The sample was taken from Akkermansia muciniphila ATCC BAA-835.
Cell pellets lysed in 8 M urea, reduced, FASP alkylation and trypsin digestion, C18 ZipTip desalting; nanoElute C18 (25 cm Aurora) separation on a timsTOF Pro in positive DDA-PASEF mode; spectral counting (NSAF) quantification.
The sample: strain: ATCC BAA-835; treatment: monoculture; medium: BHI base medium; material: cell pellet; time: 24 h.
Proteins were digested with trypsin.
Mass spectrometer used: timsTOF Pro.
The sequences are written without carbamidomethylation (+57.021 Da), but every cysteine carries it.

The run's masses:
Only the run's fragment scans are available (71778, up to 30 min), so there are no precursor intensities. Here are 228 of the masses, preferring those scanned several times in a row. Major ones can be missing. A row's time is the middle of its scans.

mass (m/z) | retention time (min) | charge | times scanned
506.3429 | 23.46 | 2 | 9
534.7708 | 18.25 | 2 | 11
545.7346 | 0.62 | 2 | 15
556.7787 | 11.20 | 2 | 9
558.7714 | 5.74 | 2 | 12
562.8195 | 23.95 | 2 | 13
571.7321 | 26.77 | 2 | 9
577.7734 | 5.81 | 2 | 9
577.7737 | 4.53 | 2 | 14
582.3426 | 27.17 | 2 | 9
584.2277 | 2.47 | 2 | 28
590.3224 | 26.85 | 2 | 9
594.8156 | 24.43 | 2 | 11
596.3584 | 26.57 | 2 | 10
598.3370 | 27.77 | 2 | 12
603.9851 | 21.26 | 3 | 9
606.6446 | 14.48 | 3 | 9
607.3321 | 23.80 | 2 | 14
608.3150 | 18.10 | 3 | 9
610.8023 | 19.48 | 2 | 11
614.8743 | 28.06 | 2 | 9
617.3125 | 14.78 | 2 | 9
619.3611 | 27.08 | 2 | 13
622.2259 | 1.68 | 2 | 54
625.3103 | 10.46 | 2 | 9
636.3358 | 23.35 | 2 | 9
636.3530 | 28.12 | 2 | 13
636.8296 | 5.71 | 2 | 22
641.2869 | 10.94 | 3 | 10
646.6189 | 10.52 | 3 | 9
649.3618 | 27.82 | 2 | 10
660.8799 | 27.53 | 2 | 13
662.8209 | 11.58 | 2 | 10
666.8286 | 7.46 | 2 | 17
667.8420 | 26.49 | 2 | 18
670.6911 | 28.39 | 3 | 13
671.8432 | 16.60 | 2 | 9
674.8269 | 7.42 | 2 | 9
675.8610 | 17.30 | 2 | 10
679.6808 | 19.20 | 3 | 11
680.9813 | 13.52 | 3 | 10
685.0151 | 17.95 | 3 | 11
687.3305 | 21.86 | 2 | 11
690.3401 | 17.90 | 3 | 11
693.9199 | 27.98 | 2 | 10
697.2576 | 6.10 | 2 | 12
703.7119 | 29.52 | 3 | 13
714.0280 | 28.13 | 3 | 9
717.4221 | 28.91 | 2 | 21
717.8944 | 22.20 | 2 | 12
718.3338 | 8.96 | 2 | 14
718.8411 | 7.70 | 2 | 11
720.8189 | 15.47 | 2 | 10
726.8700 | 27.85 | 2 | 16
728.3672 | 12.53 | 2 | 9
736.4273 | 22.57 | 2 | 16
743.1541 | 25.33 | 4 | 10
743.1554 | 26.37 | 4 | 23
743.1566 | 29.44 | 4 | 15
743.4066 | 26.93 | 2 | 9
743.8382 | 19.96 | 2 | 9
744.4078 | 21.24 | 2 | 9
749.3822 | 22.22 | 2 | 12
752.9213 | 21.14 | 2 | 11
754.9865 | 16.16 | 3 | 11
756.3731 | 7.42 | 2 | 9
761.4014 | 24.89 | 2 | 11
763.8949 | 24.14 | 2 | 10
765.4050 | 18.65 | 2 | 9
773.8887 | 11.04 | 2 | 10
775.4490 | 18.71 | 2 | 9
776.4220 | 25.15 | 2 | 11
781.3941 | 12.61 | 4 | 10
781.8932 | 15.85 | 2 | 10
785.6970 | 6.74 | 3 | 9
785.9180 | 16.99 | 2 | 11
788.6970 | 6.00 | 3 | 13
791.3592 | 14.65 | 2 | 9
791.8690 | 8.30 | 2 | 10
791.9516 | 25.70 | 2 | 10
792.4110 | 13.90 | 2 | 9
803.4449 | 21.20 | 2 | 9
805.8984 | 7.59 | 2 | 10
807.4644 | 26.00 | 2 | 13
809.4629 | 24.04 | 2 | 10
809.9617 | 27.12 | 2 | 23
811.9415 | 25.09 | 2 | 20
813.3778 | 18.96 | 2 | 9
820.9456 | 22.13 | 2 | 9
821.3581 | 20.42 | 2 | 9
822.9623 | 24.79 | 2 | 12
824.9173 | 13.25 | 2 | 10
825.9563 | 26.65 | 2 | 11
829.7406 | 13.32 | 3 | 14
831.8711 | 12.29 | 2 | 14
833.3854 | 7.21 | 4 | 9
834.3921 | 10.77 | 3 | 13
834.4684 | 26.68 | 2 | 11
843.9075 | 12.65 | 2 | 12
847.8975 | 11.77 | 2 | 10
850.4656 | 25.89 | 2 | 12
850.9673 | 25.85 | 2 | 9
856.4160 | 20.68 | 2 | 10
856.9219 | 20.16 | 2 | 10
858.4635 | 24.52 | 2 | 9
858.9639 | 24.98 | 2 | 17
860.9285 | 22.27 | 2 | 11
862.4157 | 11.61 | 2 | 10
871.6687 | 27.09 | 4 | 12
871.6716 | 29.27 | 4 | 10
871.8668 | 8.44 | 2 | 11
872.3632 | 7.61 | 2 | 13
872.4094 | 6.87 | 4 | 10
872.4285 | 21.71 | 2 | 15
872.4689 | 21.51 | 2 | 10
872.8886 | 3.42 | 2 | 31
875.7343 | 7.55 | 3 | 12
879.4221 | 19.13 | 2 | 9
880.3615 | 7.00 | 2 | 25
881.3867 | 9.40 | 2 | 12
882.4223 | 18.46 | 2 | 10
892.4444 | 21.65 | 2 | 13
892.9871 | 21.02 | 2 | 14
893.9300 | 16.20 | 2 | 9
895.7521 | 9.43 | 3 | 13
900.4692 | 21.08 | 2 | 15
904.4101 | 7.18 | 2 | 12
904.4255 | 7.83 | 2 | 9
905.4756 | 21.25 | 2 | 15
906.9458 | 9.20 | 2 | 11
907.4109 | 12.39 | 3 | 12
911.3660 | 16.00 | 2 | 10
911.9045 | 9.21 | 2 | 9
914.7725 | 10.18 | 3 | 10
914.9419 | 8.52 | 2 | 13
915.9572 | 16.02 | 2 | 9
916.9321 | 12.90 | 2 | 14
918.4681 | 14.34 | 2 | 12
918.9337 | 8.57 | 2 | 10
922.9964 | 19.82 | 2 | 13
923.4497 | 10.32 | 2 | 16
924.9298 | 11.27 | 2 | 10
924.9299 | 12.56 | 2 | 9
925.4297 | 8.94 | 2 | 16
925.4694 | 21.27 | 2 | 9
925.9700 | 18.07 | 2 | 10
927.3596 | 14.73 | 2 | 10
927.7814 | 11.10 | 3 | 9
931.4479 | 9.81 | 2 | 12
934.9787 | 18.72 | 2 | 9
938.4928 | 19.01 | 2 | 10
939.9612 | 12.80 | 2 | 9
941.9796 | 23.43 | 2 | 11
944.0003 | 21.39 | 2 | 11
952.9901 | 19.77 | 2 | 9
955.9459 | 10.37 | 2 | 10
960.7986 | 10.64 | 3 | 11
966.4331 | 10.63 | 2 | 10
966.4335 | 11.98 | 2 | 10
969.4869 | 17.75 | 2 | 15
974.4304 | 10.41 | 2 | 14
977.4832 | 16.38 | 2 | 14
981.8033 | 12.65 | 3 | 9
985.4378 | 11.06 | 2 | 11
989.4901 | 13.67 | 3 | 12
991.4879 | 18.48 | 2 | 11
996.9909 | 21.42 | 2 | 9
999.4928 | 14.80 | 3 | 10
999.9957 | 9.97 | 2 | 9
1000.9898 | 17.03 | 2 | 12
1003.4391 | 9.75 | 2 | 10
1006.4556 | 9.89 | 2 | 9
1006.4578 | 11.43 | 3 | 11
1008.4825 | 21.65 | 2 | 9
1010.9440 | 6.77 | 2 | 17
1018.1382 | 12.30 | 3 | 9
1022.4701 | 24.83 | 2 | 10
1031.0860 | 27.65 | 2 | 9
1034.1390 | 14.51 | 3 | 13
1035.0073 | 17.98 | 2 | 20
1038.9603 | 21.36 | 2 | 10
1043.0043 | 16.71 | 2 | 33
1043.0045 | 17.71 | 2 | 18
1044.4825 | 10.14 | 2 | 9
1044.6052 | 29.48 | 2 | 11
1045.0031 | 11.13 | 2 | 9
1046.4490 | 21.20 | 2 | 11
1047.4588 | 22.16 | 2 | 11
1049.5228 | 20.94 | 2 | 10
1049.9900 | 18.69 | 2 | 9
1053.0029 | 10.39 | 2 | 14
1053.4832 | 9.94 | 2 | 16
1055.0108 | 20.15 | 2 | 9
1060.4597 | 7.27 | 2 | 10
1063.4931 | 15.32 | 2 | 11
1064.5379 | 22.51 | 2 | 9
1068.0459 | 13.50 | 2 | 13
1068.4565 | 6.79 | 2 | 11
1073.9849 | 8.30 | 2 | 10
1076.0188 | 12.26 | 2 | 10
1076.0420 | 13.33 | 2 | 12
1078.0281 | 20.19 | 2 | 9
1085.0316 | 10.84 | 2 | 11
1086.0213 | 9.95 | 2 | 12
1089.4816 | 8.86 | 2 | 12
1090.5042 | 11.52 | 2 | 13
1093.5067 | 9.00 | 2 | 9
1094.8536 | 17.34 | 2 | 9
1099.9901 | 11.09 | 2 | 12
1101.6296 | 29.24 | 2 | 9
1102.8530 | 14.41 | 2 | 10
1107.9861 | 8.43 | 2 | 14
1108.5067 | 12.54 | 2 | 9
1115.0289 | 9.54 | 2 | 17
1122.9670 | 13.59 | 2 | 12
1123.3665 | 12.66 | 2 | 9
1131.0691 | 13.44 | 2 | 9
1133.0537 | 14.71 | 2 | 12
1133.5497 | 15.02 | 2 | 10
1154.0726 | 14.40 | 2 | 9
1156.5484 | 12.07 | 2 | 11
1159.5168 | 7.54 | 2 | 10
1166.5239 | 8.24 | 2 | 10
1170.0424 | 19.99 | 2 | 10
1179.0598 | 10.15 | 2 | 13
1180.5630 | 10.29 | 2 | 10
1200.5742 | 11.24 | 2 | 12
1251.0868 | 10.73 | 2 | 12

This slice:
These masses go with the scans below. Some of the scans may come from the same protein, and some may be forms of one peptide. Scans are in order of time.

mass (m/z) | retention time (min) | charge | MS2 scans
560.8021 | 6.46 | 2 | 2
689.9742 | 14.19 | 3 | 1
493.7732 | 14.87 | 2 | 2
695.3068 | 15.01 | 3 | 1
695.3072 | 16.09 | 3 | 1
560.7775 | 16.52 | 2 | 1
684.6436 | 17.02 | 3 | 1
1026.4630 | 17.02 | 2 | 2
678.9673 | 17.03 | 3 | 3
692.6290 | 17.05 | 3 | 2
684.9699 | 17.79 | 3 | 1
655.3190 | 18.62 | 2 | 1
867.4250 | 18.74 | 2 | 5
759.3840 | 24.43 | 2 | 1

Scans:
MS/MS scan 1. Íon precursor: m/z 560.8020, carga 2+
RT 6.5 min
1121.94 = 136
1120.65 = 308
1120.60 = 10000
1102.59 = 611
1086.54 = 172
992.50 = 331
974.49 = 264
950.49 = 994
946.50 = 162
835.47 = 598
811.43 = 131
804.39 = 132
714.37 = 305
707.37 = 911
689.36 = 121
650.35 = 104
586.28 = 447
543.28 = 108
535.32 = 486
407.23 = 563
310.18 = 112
Call: GLDKGDKPYK
Estimated confidence: very high, 99%
Peaks accounted for:
1121.94 = 136 n/a
1120.65 = 308 n/a
1120.60 = 10000 p
1102.59 = 611 n/a
1086.54 = 172 n/a
992.50 = 331 n/a
974.49 = 264 b9
950.49 = 994 y8
946.50 = 162 a9
835.47 = 598 y7
811.43 = 131 b8
804.39 = 132 n/a
714.37 = 305 b7
707.37 = 911 y6
689.36 = 121 y6-H2O
650.35 = 104 y5
586.28 = 447 b6
543.28 = 108 n/a
535.32 = 486 y4
407.23 = 563 y3
310.18 = 112 y2

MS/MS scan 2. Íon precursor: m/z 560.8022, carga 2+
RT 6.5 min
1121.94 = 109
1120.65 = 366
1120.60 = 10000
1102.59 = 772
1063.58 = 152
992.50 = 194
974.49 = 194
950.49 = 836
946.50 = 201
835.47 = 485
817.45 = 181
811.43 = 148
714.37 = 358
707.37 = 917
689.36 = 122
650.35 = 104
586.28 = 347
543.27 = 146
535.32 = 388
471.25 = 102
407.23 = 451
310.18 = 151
The same precursor as scan 1 and at about the same time. The peaks in common include scan 1's b9, y2, y3, y4, y5, y6, y7 and y8.
Call: GLDKGDKPYK
Estimated confidence: very high, 99%
Peaks accounted for:
1121.94 = 109 n/a
1120.65 = 366 n/a
1120.60 = 10000 p
1102.59 = 772 n/a
1063.58 = 152 y9
992.50 = 194 n/a
974.49 = 194 b9
950.49 = 836 y8
946.50 = 201 a9
835.47 = 485 y7
817.45 = 181 y7-H2O
811.43 = 148 b8
714.37 = 358 b7
707.37 = 917 y6
689.36 = 122 y6-H2O
650.35 = 104 y5
586.28 = 347 b6
543.27 = 146 n/a
535.32 = 388 y4
471.25 = 102 b5
407.23 = 451 y3
310.18 = 151 y2

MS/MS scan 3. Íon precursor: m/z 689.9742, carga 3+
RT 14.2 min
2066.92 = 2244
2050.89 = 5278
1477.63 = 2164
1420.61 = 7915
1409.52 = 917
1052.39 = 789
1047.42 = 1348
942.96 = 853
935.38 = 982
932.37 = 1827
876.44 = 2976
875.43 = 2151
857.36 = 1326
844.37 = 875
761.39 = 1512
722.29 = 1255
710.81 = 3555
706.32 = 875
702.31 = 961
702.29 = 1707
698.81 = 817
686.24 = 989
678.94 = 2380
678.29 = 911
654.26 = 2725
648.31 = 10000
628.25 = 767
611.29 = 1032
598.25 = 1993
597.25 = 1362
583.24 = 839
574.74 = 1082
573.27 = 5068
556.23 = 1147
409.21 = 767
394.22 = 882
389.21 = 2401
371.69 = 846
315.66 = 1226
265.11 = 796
Call: DTSFHNETNFNLGW[+15.9949]QNK
Estimated confidence: very low, 35%
Peaks accounted for:
2066.92 = 2244 n/a
2050.89 = 5278 n/a
1477.63 = 2164 b13
1420.61 = 7915 b12
1409.52 = 917 n/a
1052.39 = 789 n/a
1047.42 = 1348 n/a
942.96 = 853 n/a
935.38 = 982 n/a
932.37 = 1827 b8
876.44 = 2976 n/a
875.43 = 2151 y7
857.36 = 1326 n/a
844.37 = 875 n/a
761.39 = 1512 y6
722.29 = 1255 n/a
710.81 = 3555 b12²⁺
706.32 = 875 n/a
702.31 = 961 n/a
702.29 = 1707 n/a
698.81 = 817 n/a
686.24 = 989 n/a
678.94 = 2380 n/a
678.29 = 911 n/a
654.26 = 2725 b11²⁺
648.31 = 10000 y5
628.25 = 767 n/a
611.29 = 1032 n/a
598.25 = 1993 n/a
597.25 = 1362 b10²⁺
583.24 = 839 n/a
574.74 = 1082 n/a
573.27 = 5068 n/a
556.23 = 1147 n/a
409.21 = 767 n/a
394.22 = 882 n/a
389.21 = 2401 y3
371.69 = 846 n/a
315.66 = 1226 n/a
265.11 = 796 n/a

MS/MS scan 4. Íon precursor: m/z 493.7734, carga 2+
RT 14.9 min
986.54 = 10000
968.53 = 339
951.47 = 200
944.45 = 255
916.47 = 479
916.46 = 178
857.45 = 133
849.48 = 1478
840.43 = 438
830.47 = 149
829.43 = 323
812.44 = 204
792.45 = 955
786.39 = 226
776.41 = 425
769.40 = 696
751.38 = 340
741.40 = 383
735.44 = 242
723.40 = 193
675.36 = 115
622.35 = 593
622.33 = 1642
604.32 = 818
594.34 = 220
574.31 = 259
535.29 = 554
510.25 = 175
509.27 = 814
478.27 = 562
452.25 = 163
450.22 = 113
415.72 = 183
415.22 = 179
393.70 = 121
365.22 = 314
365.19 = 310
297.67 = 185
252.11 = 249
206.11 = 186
Call: HGGLLGSFAK
Estimated confidence: very high, 99%
Peaks accounted for:
986.54 = 10000 p
968.53 = 339 n/a
951.47 = 200 n/a
944.45 = 255 n/a
916.47 = 479 n/a
916.46 = 178 n/a
857.45 = 133 n/a
849.48 = 1478 y9
840.43 = 438 b9
830.47 = 149 n/a
829.43 = 323 n/a
812.44 = 204 a9
792.45 = 955 y8
786.39 = 226 n/a
776.41 = 425 n/a
769.40 = 696 b8
751.38 = 340 b8-H2O
741.40 = 383 a8
735.44 = 242 y7
723.40 = 193 n/a
675.36 = 115 n/a
622.35 = 593 y6
622.33 = 1642 b7
604.32 = 818 b7-H2O
594.34 = 220 n/a
574.31 = 259 n/a
535.29 = 554 b6
510.25 = 175 n/a
509.27 = 814 y5
478.27 = 562 b5
452.25 = 163 y4
450.22 = 113 n/a
415.72 = 183 n/a
415.22 = 179 n/a
393.70 = 121 n/a
365.22 = 314 y3
365.19 = 310 b4
297.67 = 185 n/a
252.11 = 249 b3
206.11 = 186 n/a

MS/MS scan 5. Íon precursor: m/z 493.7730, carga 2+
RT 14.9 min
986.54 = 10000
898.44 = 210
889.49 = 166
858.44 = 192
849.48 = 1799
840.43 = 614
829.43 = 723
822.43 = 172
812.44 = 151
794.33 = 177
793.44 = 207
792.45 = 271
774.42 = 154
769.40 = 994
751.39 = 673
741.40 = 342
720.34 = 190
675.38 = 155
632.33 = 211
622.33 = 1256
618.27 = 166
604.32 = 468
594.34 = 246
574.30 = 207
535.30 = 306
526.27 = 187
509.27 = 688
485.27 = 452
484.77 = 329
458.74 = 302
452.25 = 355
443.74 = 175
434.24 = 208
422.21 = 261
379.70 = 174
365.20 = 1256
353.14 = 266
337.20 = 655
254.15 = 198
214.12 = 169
The same precursor as scan 4 and at about the same time. Recurring here: that scan's b6, b7, b8, b9, y4, y5, y8 and y9.
Call: HGGLLGSFAK
Estimated confidence: very high, 99%
Peaks accounted for:
986.54 = 10000 p
898.44 = 210 n/a
889.49 = 166 n/a
858.44 = 192 n/a
849.48 = 1799 y9
840.43 = 614 b9
829.43 = 723 n/a
822.43 = 172 b9-H2O
812.44 = 151 a9
794.33 = 177 n/a
793.44 = 207 n/a
792.45 = 271 y8
774.42 = 154 n/a
769.40 = 994 b8
751.39 = 673 b8-H2O
741.40 = 342 a8
720.34 = 190 n/a
675.38 = 155 n/a
632.33 = 211 n/a
622.33 = 1256 b7
618.27 = 166 n/a
604.32 = 468 b7-H2O
594.34 = 246 a7
574.30 = 207 n/a
535.30 = 306 b6
526.27 = 187 n/a
509.27 = 688 y5
485.27 = 452 p-NH3²⁺
484.77 = 329 p-H2O²⁺
458.74 = 302 n/a
452.25 = 355 y4
443.74 = 175 n/a
434.24 = 208 y4-H2O
422.21 = 261 n/a
379.70 = 174 n/a
365.20 = 1256 n/a
353.14 = 266 n/a
337.20 = 655 n/a
254.15 = 198 n/a
214.12 = 169 n/a

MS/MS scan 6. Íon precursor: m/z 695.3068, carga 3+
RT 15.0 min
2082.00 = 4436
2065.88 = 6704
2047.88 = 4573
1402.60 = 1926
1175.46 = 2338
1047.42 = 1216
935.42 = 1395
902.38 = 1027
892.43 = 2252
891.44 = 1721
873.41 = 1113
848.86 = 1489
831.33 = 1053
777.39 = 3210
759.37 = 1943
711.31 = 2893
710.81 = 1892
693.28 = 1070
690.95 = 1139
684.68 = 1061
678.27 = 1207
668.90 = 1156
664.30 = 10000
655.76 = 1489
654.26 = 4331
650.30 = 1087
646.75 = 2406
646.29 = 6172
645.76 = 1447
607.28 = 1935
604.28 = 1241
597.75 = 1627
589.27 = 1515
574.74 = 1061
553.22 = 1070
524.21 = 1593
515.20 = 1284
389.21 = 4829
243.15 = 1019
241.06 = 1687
Call: DTSFHNETNFNLGW[+31.9898]QNK
Estimated confidence: low, 40%
Peaks accounted for:
2082.00 = 4436 n/a
2065.88 = 6704 n/a
2047.88 = 4573 n/a
1402.60 = 1926 b12-H2O
1175.46 = 2338 b10-H2O
1047.42 = 1216 n/a
935.42 = 1395 n/a
902.38 = 1027 n/a
892.43 = 2252 n/a
891.44 = 1721 y7
873.41 = 1113 n/a
848.86 = 1489 n/a
831.33 = 1053 b7
777.39 = 3210 y6
759.37 = 1943 n/a
711.31 = 2893 b12²⁺ M+1
710.81 = 1892 b12²⁺
693.28 = 1070 n/a
690.95 = 1139 n/a
684.68 = 1061 n/a
678.27 = 1207 n/a
668.90 = 1156 n/a
664.30 = 10000 y5
655.76 = 1489 n/a
654.26 = 4331 b11²⁺
650.30 = 1087 n/a
646.75 = 2406 n/a
646.29 = 6172 n/a
645.76 = 1447 b11-NH3²⁺
607.28 = 1935 y4
604.28 = 1241 n/a
597.75 = 1627 n/a
589.27 = 1515 y4-H2O
574.74 = 1061 n/a
553.22 = 1070 n/a
524.21 = 1593 n/a
515.20 = 1284 b9-NH3²⁺
389.21 = 4829 y3
243.15 = 1019 n/a
241.06 = 1687 n/a

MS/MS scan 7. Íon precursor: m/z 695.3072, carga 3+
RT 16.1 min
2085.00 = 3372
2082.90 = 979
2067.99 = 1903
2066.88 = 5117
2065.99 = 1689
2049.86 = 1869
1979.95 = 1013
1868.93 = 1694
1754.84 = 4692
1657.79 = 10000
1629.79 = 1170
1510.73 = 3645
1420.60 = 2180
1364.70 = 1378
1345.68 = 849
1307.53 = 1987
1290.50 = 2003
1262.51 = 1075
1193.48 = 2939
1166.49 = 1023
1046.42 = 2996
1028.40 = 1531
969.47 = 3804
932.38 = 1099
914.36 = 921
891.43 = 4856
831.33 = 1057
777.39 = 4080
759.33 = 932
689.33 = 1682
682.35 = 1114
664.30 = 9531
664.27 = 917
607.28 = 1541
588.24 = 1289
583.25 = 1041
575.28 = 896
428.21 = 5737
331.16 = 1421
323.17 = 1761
Call: DTSFHNETNFNLGW[+31.9898]QNK
Estimated confidence: high, 85%
Peaks accounted for:
2085.00 = 3372 n/a
2082.90 = 979 n/a
2067.99 = 1903 n/a
2066.88 = 5117 n/a
2065.99 = 1689 n/a
2049.86 = 1869 n/a
1979.95 = 1013 n/a
1868.93 = 1694 n/a
1754.84 = 4692 n/a
1657.79 = 10000 n/a
1629.79 = 1170 n/a
1510.73 = 3645 n/a
1420.60 = 2180 b12
1364.70 = 1378 n/a
1345.68 = 849 n/a
1307.53 = 1987 b11
1290.50 = 2003 b11-NH3
1262.51 = 1075 n/a
1193.48 = 2939 b10
1166.49 = 1023 n/a
1046.42 = 2996 b9
1028.40 = 1531 b9-H2O
969.47 = 3804 n/a
932.38 = 1099 b8
914.36 = 921 b8-H2O
891.43 = 4856 y7
831.33 = 1057 b7
777.39 = 4080 y6
759.33 = 932 n/a
689.33 = 1682 n/a
682.35 = 1114 n/a
664.30 = 9531 y5
664.27 = 917 n/a
607.28 = 1541 y4
588.24 = 1289 b5
583.25 = 1041 n/a
575.28 = 896 n/a
428.21 = 5737 n/a
331.16 = 1421 n/a
323.17 = 1761 n/a

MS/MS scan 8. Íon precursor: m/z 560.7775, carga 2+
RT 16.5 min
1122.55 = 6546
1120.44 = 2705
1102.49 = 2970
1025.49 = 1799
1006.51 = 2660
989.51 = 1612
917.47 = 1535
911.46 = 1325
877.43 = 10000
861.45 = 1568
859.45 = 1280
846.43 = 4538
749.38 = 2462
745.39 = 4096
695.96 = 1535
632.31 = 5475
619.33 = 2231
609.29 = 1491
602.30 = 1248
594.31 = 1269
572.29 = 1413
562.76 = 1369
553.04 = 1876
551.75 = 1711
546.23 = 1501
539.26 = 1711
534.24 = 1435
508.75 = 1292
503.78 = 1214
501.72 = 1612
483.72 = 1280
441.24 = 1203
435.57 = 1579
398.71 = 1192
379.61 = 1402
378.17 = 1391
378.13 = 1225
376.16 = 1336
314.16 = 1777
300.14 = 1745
Call: NFNLGWQNK
Estimated confidence: very high, 98%
Peaks accounted for:
1122.55 = 6546 n/a
1120.44 = 2705 n/a
1102.49 = 2970 n/a
1025.49 = 1799 n/a
1006.51 = 2660 y8
989.51 = 1612 n/a
917.47 = 1535 n/a
911.46 = 1325 n/a
877.43 = 10000 n/a
861.45 = 1568 n/a
859.45 = 1280 y7
846.43 = 4538 n/a
749.38 = 2462 n/a
745.39 = 4096 y6
695.96 = 1535 n/a
632.31 = 5475 y5
619.33 = 2231 n/a
609.29 = 1491 n/a
602.30 = 1248 n/a
594.31 = 1269 n/a
572.29 = 1413 n/a
562.76 = 1369 n/a
553.04 = 1876 n/a
551.75 = 1711 n/a
546.23 = 1501 n/a
539.26 = 1711 n/a
534.24 = 1435 n/a
508.75 = 1292 n/a
503.78 = 1214 n/a
501.72 = 1612 n/a
483.72 = 1280 n/a
441.24 = 1203 n/a
435.57 = 1579 n/a
398.71 = 1192 n/a
379.61 = 1402 n/a
378.17 = 1391 n/a
378.13 = 1225 n/a
376.16 = 1336 b3
314.16 = 1777 n/a
300.14 = 1745 n/a

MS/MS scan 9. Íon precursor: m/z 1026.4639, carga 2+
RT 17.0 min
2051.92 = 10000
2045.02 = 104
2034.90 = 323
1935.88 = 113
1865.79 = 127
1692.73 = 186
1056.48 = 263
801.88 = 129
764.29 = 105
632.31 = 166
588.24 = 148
Call: DTSFHNETNFNLGWQNK
Estimated confidence: low, 60%
Peaks accounted for:
2051.92 = 10000 p
2045.02 = 104 n/a
2034.90 = 323 n/a
1935.88 = 113 n/a
1865.79 = 127 n/a
1692.73 = 186 n/a
1056.48 = 263 n/a
801.88 = 129 n/a
764.29 = 105 n/a
632.31 = 166 y5
588.24 = 148 b5

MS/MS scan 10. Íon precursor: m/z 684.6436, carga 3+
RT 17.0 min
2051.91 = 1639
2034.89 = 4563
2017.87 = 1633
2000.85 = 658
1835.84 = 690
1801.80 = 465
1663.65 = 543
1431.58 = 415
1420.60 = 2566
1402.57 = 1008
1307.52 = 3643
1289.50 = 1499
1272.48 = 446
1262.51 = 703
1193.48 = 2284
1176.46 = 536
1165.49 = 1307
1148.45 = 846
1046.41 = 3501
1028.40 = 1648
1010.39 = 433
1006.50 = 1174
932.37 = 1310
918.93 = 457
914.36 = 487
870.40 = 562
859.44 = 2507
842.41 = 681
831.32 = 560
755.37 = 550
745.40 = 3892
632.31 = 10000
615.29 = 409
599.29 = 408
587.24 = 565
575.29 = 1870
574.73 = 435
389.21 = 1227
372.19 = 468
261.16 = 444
Compared with scan 7, this peptide measures about 31.99 Da lighter. The peaks in common include that scan's b7, b8, b9, b10, b11 and b12. Moved by the same mass: that scan's y4 to 575.29, y5 to 632.31, y6 to 745.40, y7 to 859.44.
Call: DTSFHNETNFNLGWQNK
Estimated confidence: very high, 99%
Peaks accounted for:
2051.91 = 1639 p
2034.89 = 4563 n/a
2017.87 = 1633 n/a
2000.85 = 658 n/a
1835.84 = 690 y15
1801.80 = 465 n/a
1663.65 = 543 n/a
1431.58 = 415 n/a
1420.60 = 2566 b12
1402.57 = 1008 n/a
1307.52 = 3643 b11
1289.50 = 1499 n/a
1272.48 = 446 n/a
1262.51 = 703 n/a
1193.48 = 2284 b10
1176.46 = 536 b10-NH3
1165.49 = 1307 a10
1148.45 = 846 n/a
1046.41 = 3501 b9
1028.40 = 1648 b9-H2O
1010.39 = 433 n/a
1006.50 = 1174 y8
932.37 = 1310 b8
918.93 = 457 n/a
914.36 = 487 b8-H2O
870.40 = 562 n/a
859.44 = 2507 y7
842.41 = 681 y7-NH3
831.32 = 560 b7
755.37 = 550 n/a
745.40 = 3892 y6
632.31 = 10000 y5
615.29 = 409 y5-NH3
599.29 = 408 n/a
587.24 = 565 n/a
575.29 = 1870 y4
574.73 = 435 n/a
389.21 = 1227 y3
372.19 = 468 y3-NH3
261.16 = 444 y2

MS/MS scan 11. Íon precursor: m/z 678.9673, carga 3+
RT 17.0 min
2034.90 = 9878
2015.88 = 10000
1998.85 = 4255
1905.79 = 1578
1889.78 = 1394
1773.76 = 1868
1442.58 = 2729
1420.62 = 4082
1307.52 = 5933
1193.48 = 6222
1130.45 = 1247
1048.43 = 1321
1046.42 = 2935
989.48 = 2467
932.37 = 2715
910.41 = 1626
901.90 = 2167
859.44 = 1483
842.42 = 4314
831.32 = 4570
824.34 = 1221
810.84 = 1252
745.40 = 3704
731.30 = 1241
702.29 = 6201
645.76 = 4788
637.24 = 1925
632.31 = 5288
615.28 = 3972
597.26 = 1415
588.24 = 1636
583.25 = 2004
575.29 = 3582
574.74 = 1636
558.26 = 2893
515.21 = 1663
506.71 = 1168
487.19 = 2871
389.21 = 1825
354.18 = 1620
Against scan 10, this peptide measures about 17.03 Da lighter. Recurring here: scan 10's b7, b8, b9, b10, y3, y4, y5 and y6. Moved by the same mass: scan 10's y7 to 842.42, y8 to 989.48.
Call: DTSFHNETNFN[-17.0265]LGWQNK
Estimated confidence: moderate, 75%
Peaks accounted for:
2034.90 = 9878 p
2015.88 = 10000 n/a
1998.85 = 4255 n/a
1905.79 = 1578 n/a
1889.78 = 1394 n/a
1773.76 = 1868 n/a
1442.58 = 2729 b13-H2O
1420.62 = 4082 n/a
1307.52 = 5933 n/a
1193.48 = 6222 b10
1130.45 = 1247 n/a
1048.43 = 1321 n/a
1046.42 = 2935 b9
989.48 = 2467 y8
932.37 = 2715 b8
910.41 = 1626 n/a
901.90 = 2167 n/a
859.44 = 1483 n/a
842.42 = 4314 y7
831.32 = 4570 b7
824.34 = 1221 n/a
810.84 = 1252 n/a
745.40 = 3704 y6
731.30 = 1241 n/a
702.29 = 6201 b6
645.76 = 4788 b11²⁺
637.24 = 1925 b11-NH3²⁺
632.31 = 5288 y5
615.28 = 3972 y5-NH3
597.26 = 1415 n/a
588.24 = 1636 b5
583.25 = 2004 n/a
575.29 = 3582 y4
574.74 = 1636 n/a
558.26 = 2893 y4-NH3
515.21 = 1663 b9-NH3²⁺
506.71 = 1168 n/a
487.19 = 2871 n/a
389.21 = 1825 y3
354.18 = 1620 n/a

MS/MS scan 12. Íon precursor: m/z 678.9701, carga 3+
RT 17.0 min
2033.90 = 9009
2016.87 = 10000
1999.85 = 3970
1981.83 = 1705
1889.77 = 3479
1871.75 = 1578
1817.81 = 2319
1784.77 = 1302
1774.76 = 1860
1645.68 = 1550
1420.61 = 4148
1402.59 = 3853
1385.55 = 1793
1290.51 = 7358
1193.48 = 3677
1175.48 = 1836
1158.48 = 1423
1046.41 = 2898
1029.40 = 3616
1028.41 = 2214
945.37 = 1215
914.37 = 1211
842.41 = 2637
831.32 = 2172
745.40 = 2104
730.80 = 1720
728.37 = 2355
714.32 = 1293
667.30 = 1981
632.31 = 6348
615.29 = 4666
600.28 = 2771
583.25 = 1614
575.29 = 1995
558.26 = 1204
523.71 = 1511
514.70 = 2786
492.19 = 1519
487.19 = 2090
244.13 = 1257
Call: DTSFHNETNFN[-17.0265]LGWQNK
Estimated confidence: low, 40%
Peaks accounted for:
2033.90 = 9009 n/a
2016.87 = 10000 n/a
1999.85 = 3970 n/a
1981.83 = 1705 n/a
1889.77 = 3479 n/a
1871.75 = 1578 b16-NH3
1817.81 = 2319 n/a
1784.77 = 1302 n/a
1774.76 = 1860 b15
1645.68 = 1550 n/a
1420.61 = 4148 n/a
1402.59 = 3853 n/a
1385.55 = 1793 n/a
1290.51 = 7358 b11
1193.48 = 3677 b10
1175.48 = 1836 b10-H2O
1158.48 = 1423 n/a
1046.41 = 2898 b9
1029.40 = 3616 n/a
1028.41 = 2214 b9-H2O
945.37 = 1215 n/a
914.37 = 1211 b8-H2O
842.41 = 2637 y7
831.32 = 2172 b7
745.40 = 2104 y6
730.80 = 1720 b13²⁺
728.37 = 2355 y6-NH3
714.32 = 1293 n/a
667.30 = 1981 n/a
632.31 = 6348 y5
615.29 = 4666 y5-NH3
600.28 = 2771 n/a
583.25 = 1614 n/a
575.29 = 1995 y4
558.26 = 1204 y4-NH3
523.71 = 1511 b9²⁺
514.70 = 2786 b9-H2O²⁺
492.19 = 1519 n/a
487.19 = 2090 n/a
244.13 = 1257 y2-NH3

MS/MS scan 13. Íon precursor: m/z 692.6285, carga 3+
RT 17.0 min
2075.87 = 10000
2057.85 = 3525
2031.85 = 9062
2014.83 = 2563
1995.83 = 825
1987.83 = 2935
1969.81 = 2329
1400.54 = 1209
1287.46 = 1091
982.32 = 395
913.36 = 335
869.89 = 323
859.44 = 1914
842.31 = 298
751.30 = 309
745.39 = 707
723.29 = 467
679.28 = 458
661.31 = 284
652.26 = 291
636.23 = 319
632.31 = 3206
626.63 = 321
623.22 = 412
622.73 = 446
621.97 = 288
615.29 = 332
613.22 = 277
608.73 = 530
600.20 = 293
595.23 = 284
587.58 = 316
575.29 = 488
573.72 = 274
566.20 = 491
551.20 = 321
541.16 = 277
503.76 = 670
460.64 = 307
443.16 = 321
Call: DTSFHNETNFNLGWQNK + an aluminium ion in place of three protons (+23.958 Da) (site open)
Estimated confidence: low, 40%
Peaks accounted for:
2075.87 = 10000 p
2057.85 = 3525 n/a
2031.85 = 9062 n/a
2014.83 = 2563 n/a
1995.83 = 825 n/a
1987.83 = 2935 n/a
1969.81 = 2329 n/a
1400.54 = 1209 n/a
1287.46 = 1091 n/a
982.32 = 395 n/a
913.36 = 335 n/a
869.89 = 323 n/a
859.44 = 1914 y7
842.31 = 298 n/a
751.30 = 309 b13²⁺
745.39 = 707 y6
723.29 = 467 n/a
679.28 = 458 n/a
661.31 = 284 n/a
652.26 = 291 n/a
636.23 = 319 n/a
632.31 = 3206 y5
626.63 = 321 n/a
623.22 = 412 n/a
622.73 = 446 n/a
621.97 = 288 n/a
615.29 = 332 y5-NH3
613.22 = 277 n/a
608.73 = 530 n/a
600.20 = 293 n/a
595.23 = 284 n/a
587.58 = 316 n/a
575.29 = 488 y4
573.72 = 274 n/a
566.20 = 491 n/a
551.20 = 321 n/a
541.16 = 277 n/a
503.76 = 670 y8²⁺
460.64 = 307 n/a
443.16 = 321 n/a

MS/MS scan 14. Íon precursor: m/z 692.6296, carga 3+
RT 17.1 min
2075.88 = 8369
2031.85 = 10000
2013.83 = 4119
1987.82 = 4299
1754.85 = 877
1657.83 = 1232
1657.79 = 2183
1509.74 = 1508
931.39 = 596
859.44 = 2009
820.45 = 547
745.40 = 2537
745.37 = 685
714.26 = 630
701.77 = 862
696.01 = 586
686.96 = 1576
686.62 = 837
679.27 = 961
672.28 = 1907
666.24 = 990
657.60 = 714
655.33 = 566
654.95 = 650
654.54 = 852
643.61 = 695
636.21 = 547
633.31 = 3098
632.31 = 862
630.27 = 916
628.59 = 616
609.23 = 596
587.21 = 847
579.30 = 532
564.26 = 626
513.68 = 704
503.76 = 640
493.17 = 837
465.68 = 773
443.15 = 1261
Call: DTSFHNETNFNLGWQNK with an aluminium ion in place of three protons (+23.958 Da); the site is not settled
Estimated confidence: low, 40%
Peaks accounted for:
2075.88 = 8369 p
2031.85 = 10000 n/a
2013.83 = 4119 n/a
1987.82 = 4299 n/a
1754.85 = 877 n/a
1657.83 = 1232 n/a
1657.79 = 2183 n/a
1509.74 = 1508 n/a
931.39 = 596 n/a
859.44 = 2009 y7
820.45 = 547 n/a
745.40 = 2537 y6
745.37 = 685 n/a
714.26 = 630 n/a
701.77 = 862 n/a
696.01 = 586 n/a
686.96 = 1576 p-NH3³⁺
686.62 = 837 p-H2O³⁺
679.27 = 961 n/a
672.28 = 1907 n/a
666.24 = 990 b11²⁺
657.60 = 714 n/a
655.33 = 566 n/a
654.95 = 650 n/a
654.54 = 852 n/a
643.61 = 695 n/a
636.21 = 547 n/a
633.31 = 3098 n/a
632.31 = 862 y5
630.27 = 916 n/a
628.59 = 616 n/a
609.23 = 596 b10²⁺
587.21 = 847 n/a
579.30 = 532 n/a
564.26 = 626 n/a
513.68 = 704 n/a
503.76 = 640 y8²⁺
493.17 = 837 n/a
465.68 = 773 n/a
443.15 = 1261 n/a

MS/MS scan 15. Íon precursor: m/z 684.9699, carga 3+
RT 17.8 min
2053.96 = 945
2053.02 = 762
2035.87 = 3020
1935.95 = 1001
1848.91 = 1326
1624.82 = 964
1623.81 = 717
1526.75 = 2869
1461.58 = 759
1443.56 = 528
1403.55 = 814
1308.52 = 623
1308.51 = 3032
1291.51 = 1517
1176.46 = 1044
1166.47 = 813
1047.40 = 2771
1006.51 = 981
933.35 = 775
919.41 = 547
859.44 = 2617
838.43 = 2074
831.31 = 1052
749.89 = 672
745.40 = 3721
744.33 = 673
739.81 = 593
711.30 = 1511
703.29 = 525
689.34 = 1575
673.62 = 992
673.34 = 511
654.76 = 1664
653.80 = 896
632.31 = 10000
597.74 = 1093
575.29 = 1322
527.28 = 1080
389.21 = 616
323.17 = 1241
Compared with scan 10, this peptide measures about 0.98 Da heavier. The peaks in common include scan 10's y3, y4, y5, y6, y7 and y8. Shifted by that mass: scan 10's b8 to 933.35, b9 to 1047.40, b11 to 1308.52.
Call: DTSFHN[+0.9840]ETNFNLGWQNK
Estimated confidence: moderate, 75%
Not ruled out: DTSFHNETN[+0.9840]FNLGWQNK (very low, 5%)
The peaks do not settle the modification site.
Fragments explained for the leading candidate:
2053.96 = 945 n/a
2053.02 = 762 n/a
2035.87 = 3020 n/a
1935.95 = 1001 n/a
1848.91 = 1326 n/a
1624.82 = 964 n/a
1623.81 = 717 n/a
1526.75 = 2869 n/a
1461.58 = 759 b13-NH3
1443.56 = 528 n/a
1403.55 = 814 n/a
1308.52 = 623 b11
1308.51 = 3032 n/a
1291.51 = 1517 n/a
1176.46 = 1044 b10-H2O
1166.47 = 813 n/a
1047.40 = 2771 b9
1006.51 = 981 y8
933.35 = 775 b8
919.41 = 547 n/a
859.44 = 2617 y7
838.43 = 2074 n/a
831.31 = 1052 n/a
749.89 = 672 n/a
745.40 = 3721 y6
744.33 = 673 n/a
739.81 = 593 b13²⁺
711.30 = 1511 b12²⁺
703.29 = 525 n/a
689.34 = 1575 n/a
673.62 = 992 n/a
673.34 = 511 n/a
654.76 = 1664 b11²⁺
653.80 = 896 n/a
632.31 = 10000 y5
597.74 = 1093 b10²⁺
575.29 = 1322 y4
527.28 = 1080 n/a
389.21 = 616 y3
323.17 = 1241 n/a

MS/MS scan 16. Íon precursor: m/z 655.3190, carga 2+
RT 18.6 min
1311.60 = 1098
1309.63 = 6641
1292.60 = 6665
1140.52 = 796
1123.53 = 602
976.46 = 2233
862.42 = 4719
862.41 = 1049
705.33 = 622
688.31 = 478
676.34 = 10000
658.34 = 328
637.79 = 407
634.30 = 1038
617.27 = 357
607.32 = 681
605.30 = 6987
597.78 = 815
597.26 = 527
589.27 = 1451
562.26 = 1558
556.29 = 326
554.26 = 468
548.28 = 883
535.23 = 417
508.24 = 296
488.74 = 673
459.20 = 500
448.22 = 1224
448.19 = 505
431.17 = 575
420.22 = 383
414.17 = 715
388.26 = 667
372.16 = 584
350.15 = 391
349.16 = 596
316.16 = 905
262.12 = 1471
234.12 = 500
Call: VSFNWAGCGALK
Estimated confidence: very high, 99%
Peaks accounted for:
1311.60 = 1098 n/a
1309.63 = 6641 p
1292.60 = 6665 n/a
1140.52 = 796 n/a
1123.53 = 602 y10
976.46 = 2233 y9
862.42 = 4719 y8
862.41 = 1049 n/a
705.33 = 622 b6
688.31 = 478 b6-NH3
676.34 = 10000 y7
658.34 = 328 n/a
637.79 = 407 n/a
634.30 = 1038 b5
617.27 = 357 b5-NH3
607.32 = 681 n/a
605.30 = 6987 y6
597.78 = 815 n/a
597.26 = 527 y11-NH3²⁺
589.27 = 1451 n/a
562.26 = 1558 n/a
556.29 = 326 n/a
554.26 = 468 n/a
548.28 = 883 y5
535.23 = 417 int. SFNW
508.24 = 296 n/a
488.74 = 673 y9²⁺
459.20 = 500 n/a
448.22 = 1224 b4
448.19 = 505 int. FNW
431.17 = 575 n/a
420.22 = 383 a4
414.17 = 715 n/a
388.26 = 667 y4
372.16 = 584 int. NWA
350.15 = 391 n/a
349.16 = 596 n/a
316.16 = 905 b3-H2O
262.12 = 1471 int. FN
234.12 = 500 int. FN-CO

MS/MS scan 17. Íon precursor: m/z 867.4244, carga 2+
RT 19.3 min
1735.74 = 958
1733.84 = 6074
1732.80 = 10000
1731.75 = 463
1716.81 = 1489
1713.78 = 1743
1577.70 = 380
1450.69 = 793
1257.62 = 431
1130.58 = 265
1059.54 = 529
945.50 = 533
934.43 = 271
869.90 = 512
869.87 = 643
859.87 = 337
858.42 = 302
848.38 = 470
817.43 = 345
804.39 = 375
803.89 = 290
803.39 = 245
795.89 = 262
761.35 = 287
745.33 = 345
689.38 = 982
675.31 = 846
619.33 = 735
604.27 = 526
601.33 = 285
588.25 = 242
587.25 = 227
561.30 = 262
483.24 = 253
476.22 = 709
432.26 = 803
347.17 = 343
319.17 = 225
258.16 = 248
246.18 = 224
Call: GAAFEQANGAQAWWVK
Estimated confidence: very high, 99%
Peaks accounted for:
1735.74 = 958 n/a
1733.84 = 6074 p
1732.80 = 10000 n/a
1731.75 = 463 n/a
1716.81 = 1489 n/a
1713.78 = 1743 n/a
1577.70 = 380 n/a
1450.69 = 793 n/a
1257.62 = 431 n/a
1130.58 = 265 y10
1059.54 = 529 y9
945.50 = 533 y8
934.43 = 271 n/a
869.90 = 512 n/a
869.87 = 643 n/a
859.87 = 337 n/a
858.42 = 302 p-H2O²⁺
848.38 = 470 n/a
817.43 = 345 y6
804.39 = 375 y14²⁺ M+2
803.89 = 290 y14²⁺ M+1
803.39 = 245 y14²⁺
795.89 = 262 n/a
761.35 = 287 n/a
745.33 = 345 n/a
689.38 = 982 y5
675.31 = 846 b7
619.33 = 735 n/a
604.27 = 526 b6
601.33 = 285 y4-NH3
588.25 = 242 n/a
587.25 = 227 b6-NH3
561.30 = 262 n/a
483.24 = 253 n/a
476.22 = 709 b5
432.26 = 803 y3
347.17 = 343 b4
319.17 = 225 n/a
258.16 = 248 n/a
246.18 = 224 y2

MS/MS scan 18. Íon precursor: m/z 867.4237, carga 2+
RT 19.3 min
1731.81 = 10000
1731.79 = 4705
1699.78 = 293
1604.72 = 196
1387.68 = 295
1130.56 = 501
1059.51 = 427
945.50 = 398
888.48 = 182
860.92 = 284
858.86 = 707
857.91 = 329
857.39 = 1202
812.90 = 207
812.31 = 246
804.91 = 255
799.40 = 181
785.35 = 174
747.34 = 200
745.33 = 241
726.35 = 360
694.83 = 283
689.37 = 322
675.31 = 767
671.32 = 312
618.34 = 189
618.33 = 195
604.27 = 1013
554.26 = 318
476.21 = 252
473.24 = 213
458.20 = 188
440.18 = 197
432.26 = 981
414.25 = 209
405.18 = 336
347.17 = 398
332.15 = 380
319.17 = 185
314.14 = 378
The same precursor as scan 17 and at about the same time. Shared peaks include scan 17's b4, b5, b6, b7, y3, y5, y8 and y10.
Call: GAAFEQANGAQAWWVK
Estimated confidence: very high, 99%
Peaks accounted for:
1731.81 = 10000 n/a
1731.79 = 4705 n/a
1699.78 = 293 n/a
1604.72 = 196 n/a
1387.68 = 295 y12
1130.56 = 501 y10
1059.51 = 427 n/a
945.50 = 398 y8
888.48 = 182 y7
860.92 = 284 n/a
858.86 = 707 n/a
857.91 = 329 n/a
857.39 = 1202 n/a
812.90 = 207 n/a
812.31 = 246 n/a
804.91 = 255 n/a
799.40 = 181 n/a
785.35 = 174 n/a
747.34 = 200 n/a
745.33 = 241 n/a
726.35 = 360 n/a
694.83 = 283 n/a
689.37 = 322 y5
675.31 = 767 b7
671.32 = 312 n/a
618.34 = 189 y4
618.33 = 195 n/a
604.27 = 1013 b6
554.26 = 318 n/a
476.21 = 252 b5
473.24 = 213 n/a
458.20 = 188 b5-H2O
440.18 = 197 n/a
432.26 = 981 y3
414.25 = 209 y3-H2O
405.18 = 336 n/a
347.17 = 398 b4
332.15 = 380 n/a
319.17 = 185 n/a
314.14 = 378 n/a

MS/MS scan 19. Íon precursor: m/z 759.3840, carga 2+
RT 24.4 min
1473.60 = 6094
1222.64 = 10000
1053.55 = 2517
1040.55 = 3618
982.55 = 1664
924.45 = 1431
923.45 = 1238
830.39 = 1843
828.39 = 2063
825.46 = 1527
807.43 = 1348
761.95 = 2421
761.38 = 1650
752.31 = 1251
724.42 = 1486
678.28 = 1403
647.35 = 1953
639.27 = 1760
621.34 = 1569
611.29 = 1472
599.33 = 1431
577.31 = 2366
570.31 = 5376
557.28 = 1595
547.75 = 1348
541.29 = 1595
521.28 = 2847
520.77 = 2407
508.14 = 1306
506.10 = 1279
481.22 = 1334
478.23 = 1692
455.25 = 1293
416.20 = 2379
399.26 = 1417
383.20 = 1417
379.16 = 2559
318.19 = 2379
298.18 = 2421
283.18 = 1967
Call: AALCPVTDIVVTAGM
Estimated confidence: high, 90%
Peaks accounted for:
1473.60 = 6094 n/a
1222.64 = 10000 b12-H2O
1053.55 = 2517 n/a
1040.55 = 3618 b10
982.55 = 1664 n/a
924.45 = 1431 n/a
923.45 = 1238 n/a
830.39 = 1843 n/a
828.39 = 2063 b8
825.46 = 1527 n/a
807.43 = 1348 n/a
761.95 = 2421 n/a
761.38 = 1650 n/a
752.31 = 1251 n/a
724.42 = 1486 n/a
678.28 = 1403 n/a
647.35 = 1953 n/a
639.27 = 1760 n/a
621.34 = 1569 n/a
611.29 = 1472 n/a
599.33 = 1431 n/a
577.31 = 2366 y6
570.31 = 5376 n/a
557.28 = 1595 n/a
547.75 = 1348 n/a
541.29 = 1595 n/a
521.28 = 2847 n/a
520.77 = 2407 n/a
508.14 = 1306 n/a
506.10 = 1279 n/a
481.22 = 1334 n/a
478.23 = 1692 y5
455.25 = 1293 n/a
416.20 = 2379 b4
399.26 = 1417 n/a
383.20 = 1417 n/a
379.16 = 2559 y4
318.19 = 2379 n/a
298.18 = 2421 int. PVT
283.18 = 1967 n/a

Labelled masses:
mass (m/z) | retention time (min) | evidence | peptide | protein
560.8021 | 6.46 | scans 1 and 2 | GLDKGDKPYK | Uncharacterized protein (B2UNG1)
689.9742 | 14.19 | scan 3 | DTSFHNETNFNLGW[+15.9949]QNK (only a guess) | Uncharacterized protein (B2UNG1), if the peptide is right
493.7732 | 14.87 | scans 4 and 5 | HGGLLGSFAK | Uncharacterized protein (B2UNG1)
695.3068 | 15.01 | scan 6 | DTSFHNETNFNLGW[+31.9898]QNK (only a guess) | Uncharacterized protein (B2UNG1), if the peptide is right
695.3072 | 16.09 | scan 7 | DTSFHNETNFNLGW[+31.9898]QNK | Uncharacterized protein (B2UNG1)
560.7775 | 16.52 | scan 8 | NFNLGWQNK | Uncharacterized protein (B2UNG1)
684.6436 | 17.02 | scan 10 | DTSFHNETNFNLGWQNK | Uncharacterized protein (B2UNG1)
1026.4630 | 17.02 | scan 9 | DTSFHNETNFNLGWQNK (uncertain) | Uncharacterized protein (B2UNG1), if the peptide is right
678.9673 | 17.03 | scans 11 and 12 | DTSFHNETNFN[-17.0265]LGWQNK (uncertain) | Uncharacterized protein (B2UNG1), if the peptide is right
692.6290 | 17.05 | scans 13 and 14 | DTSFHNETNFNLGWQNK with an aluminium ion in place of three protons (+23.958 Da); the site is not settled (only a guess) | Uncharacterized protein (B2UNG1), if the peptide is right
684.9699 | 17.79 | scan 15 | DTSFHN[+0.9840]ETNFNLGWQNK (uncertain) | Uncharacterized protein (B2UNG1), if the peptide is right
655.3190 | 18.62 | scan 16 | VSFNWAGCGALK | Uncharacterized protein (B2UNG1)
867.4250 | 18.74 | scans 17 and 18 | GAAFEQANGAQAWWVK | Uncharacterized protein (B2UNG1)
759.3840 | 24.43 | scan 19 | AALCPVTDIVVTAGM | Uncharacterized protein (B2UNG1)

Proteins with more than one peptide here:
- Scans 1, 2, 4, 5, 7, 8, 10, 16, 17, 18 and 19: 7 peptides of Uncharacterized protein (Amuc_0435, B2UNG1). These scans cover residues 110-126, 143-152, 201-215, 223-238, 256-267 and 271-280 of its 294 residues. Scans 3, 6, 9, 11, 12, 13, 14 and 15 may belong here too.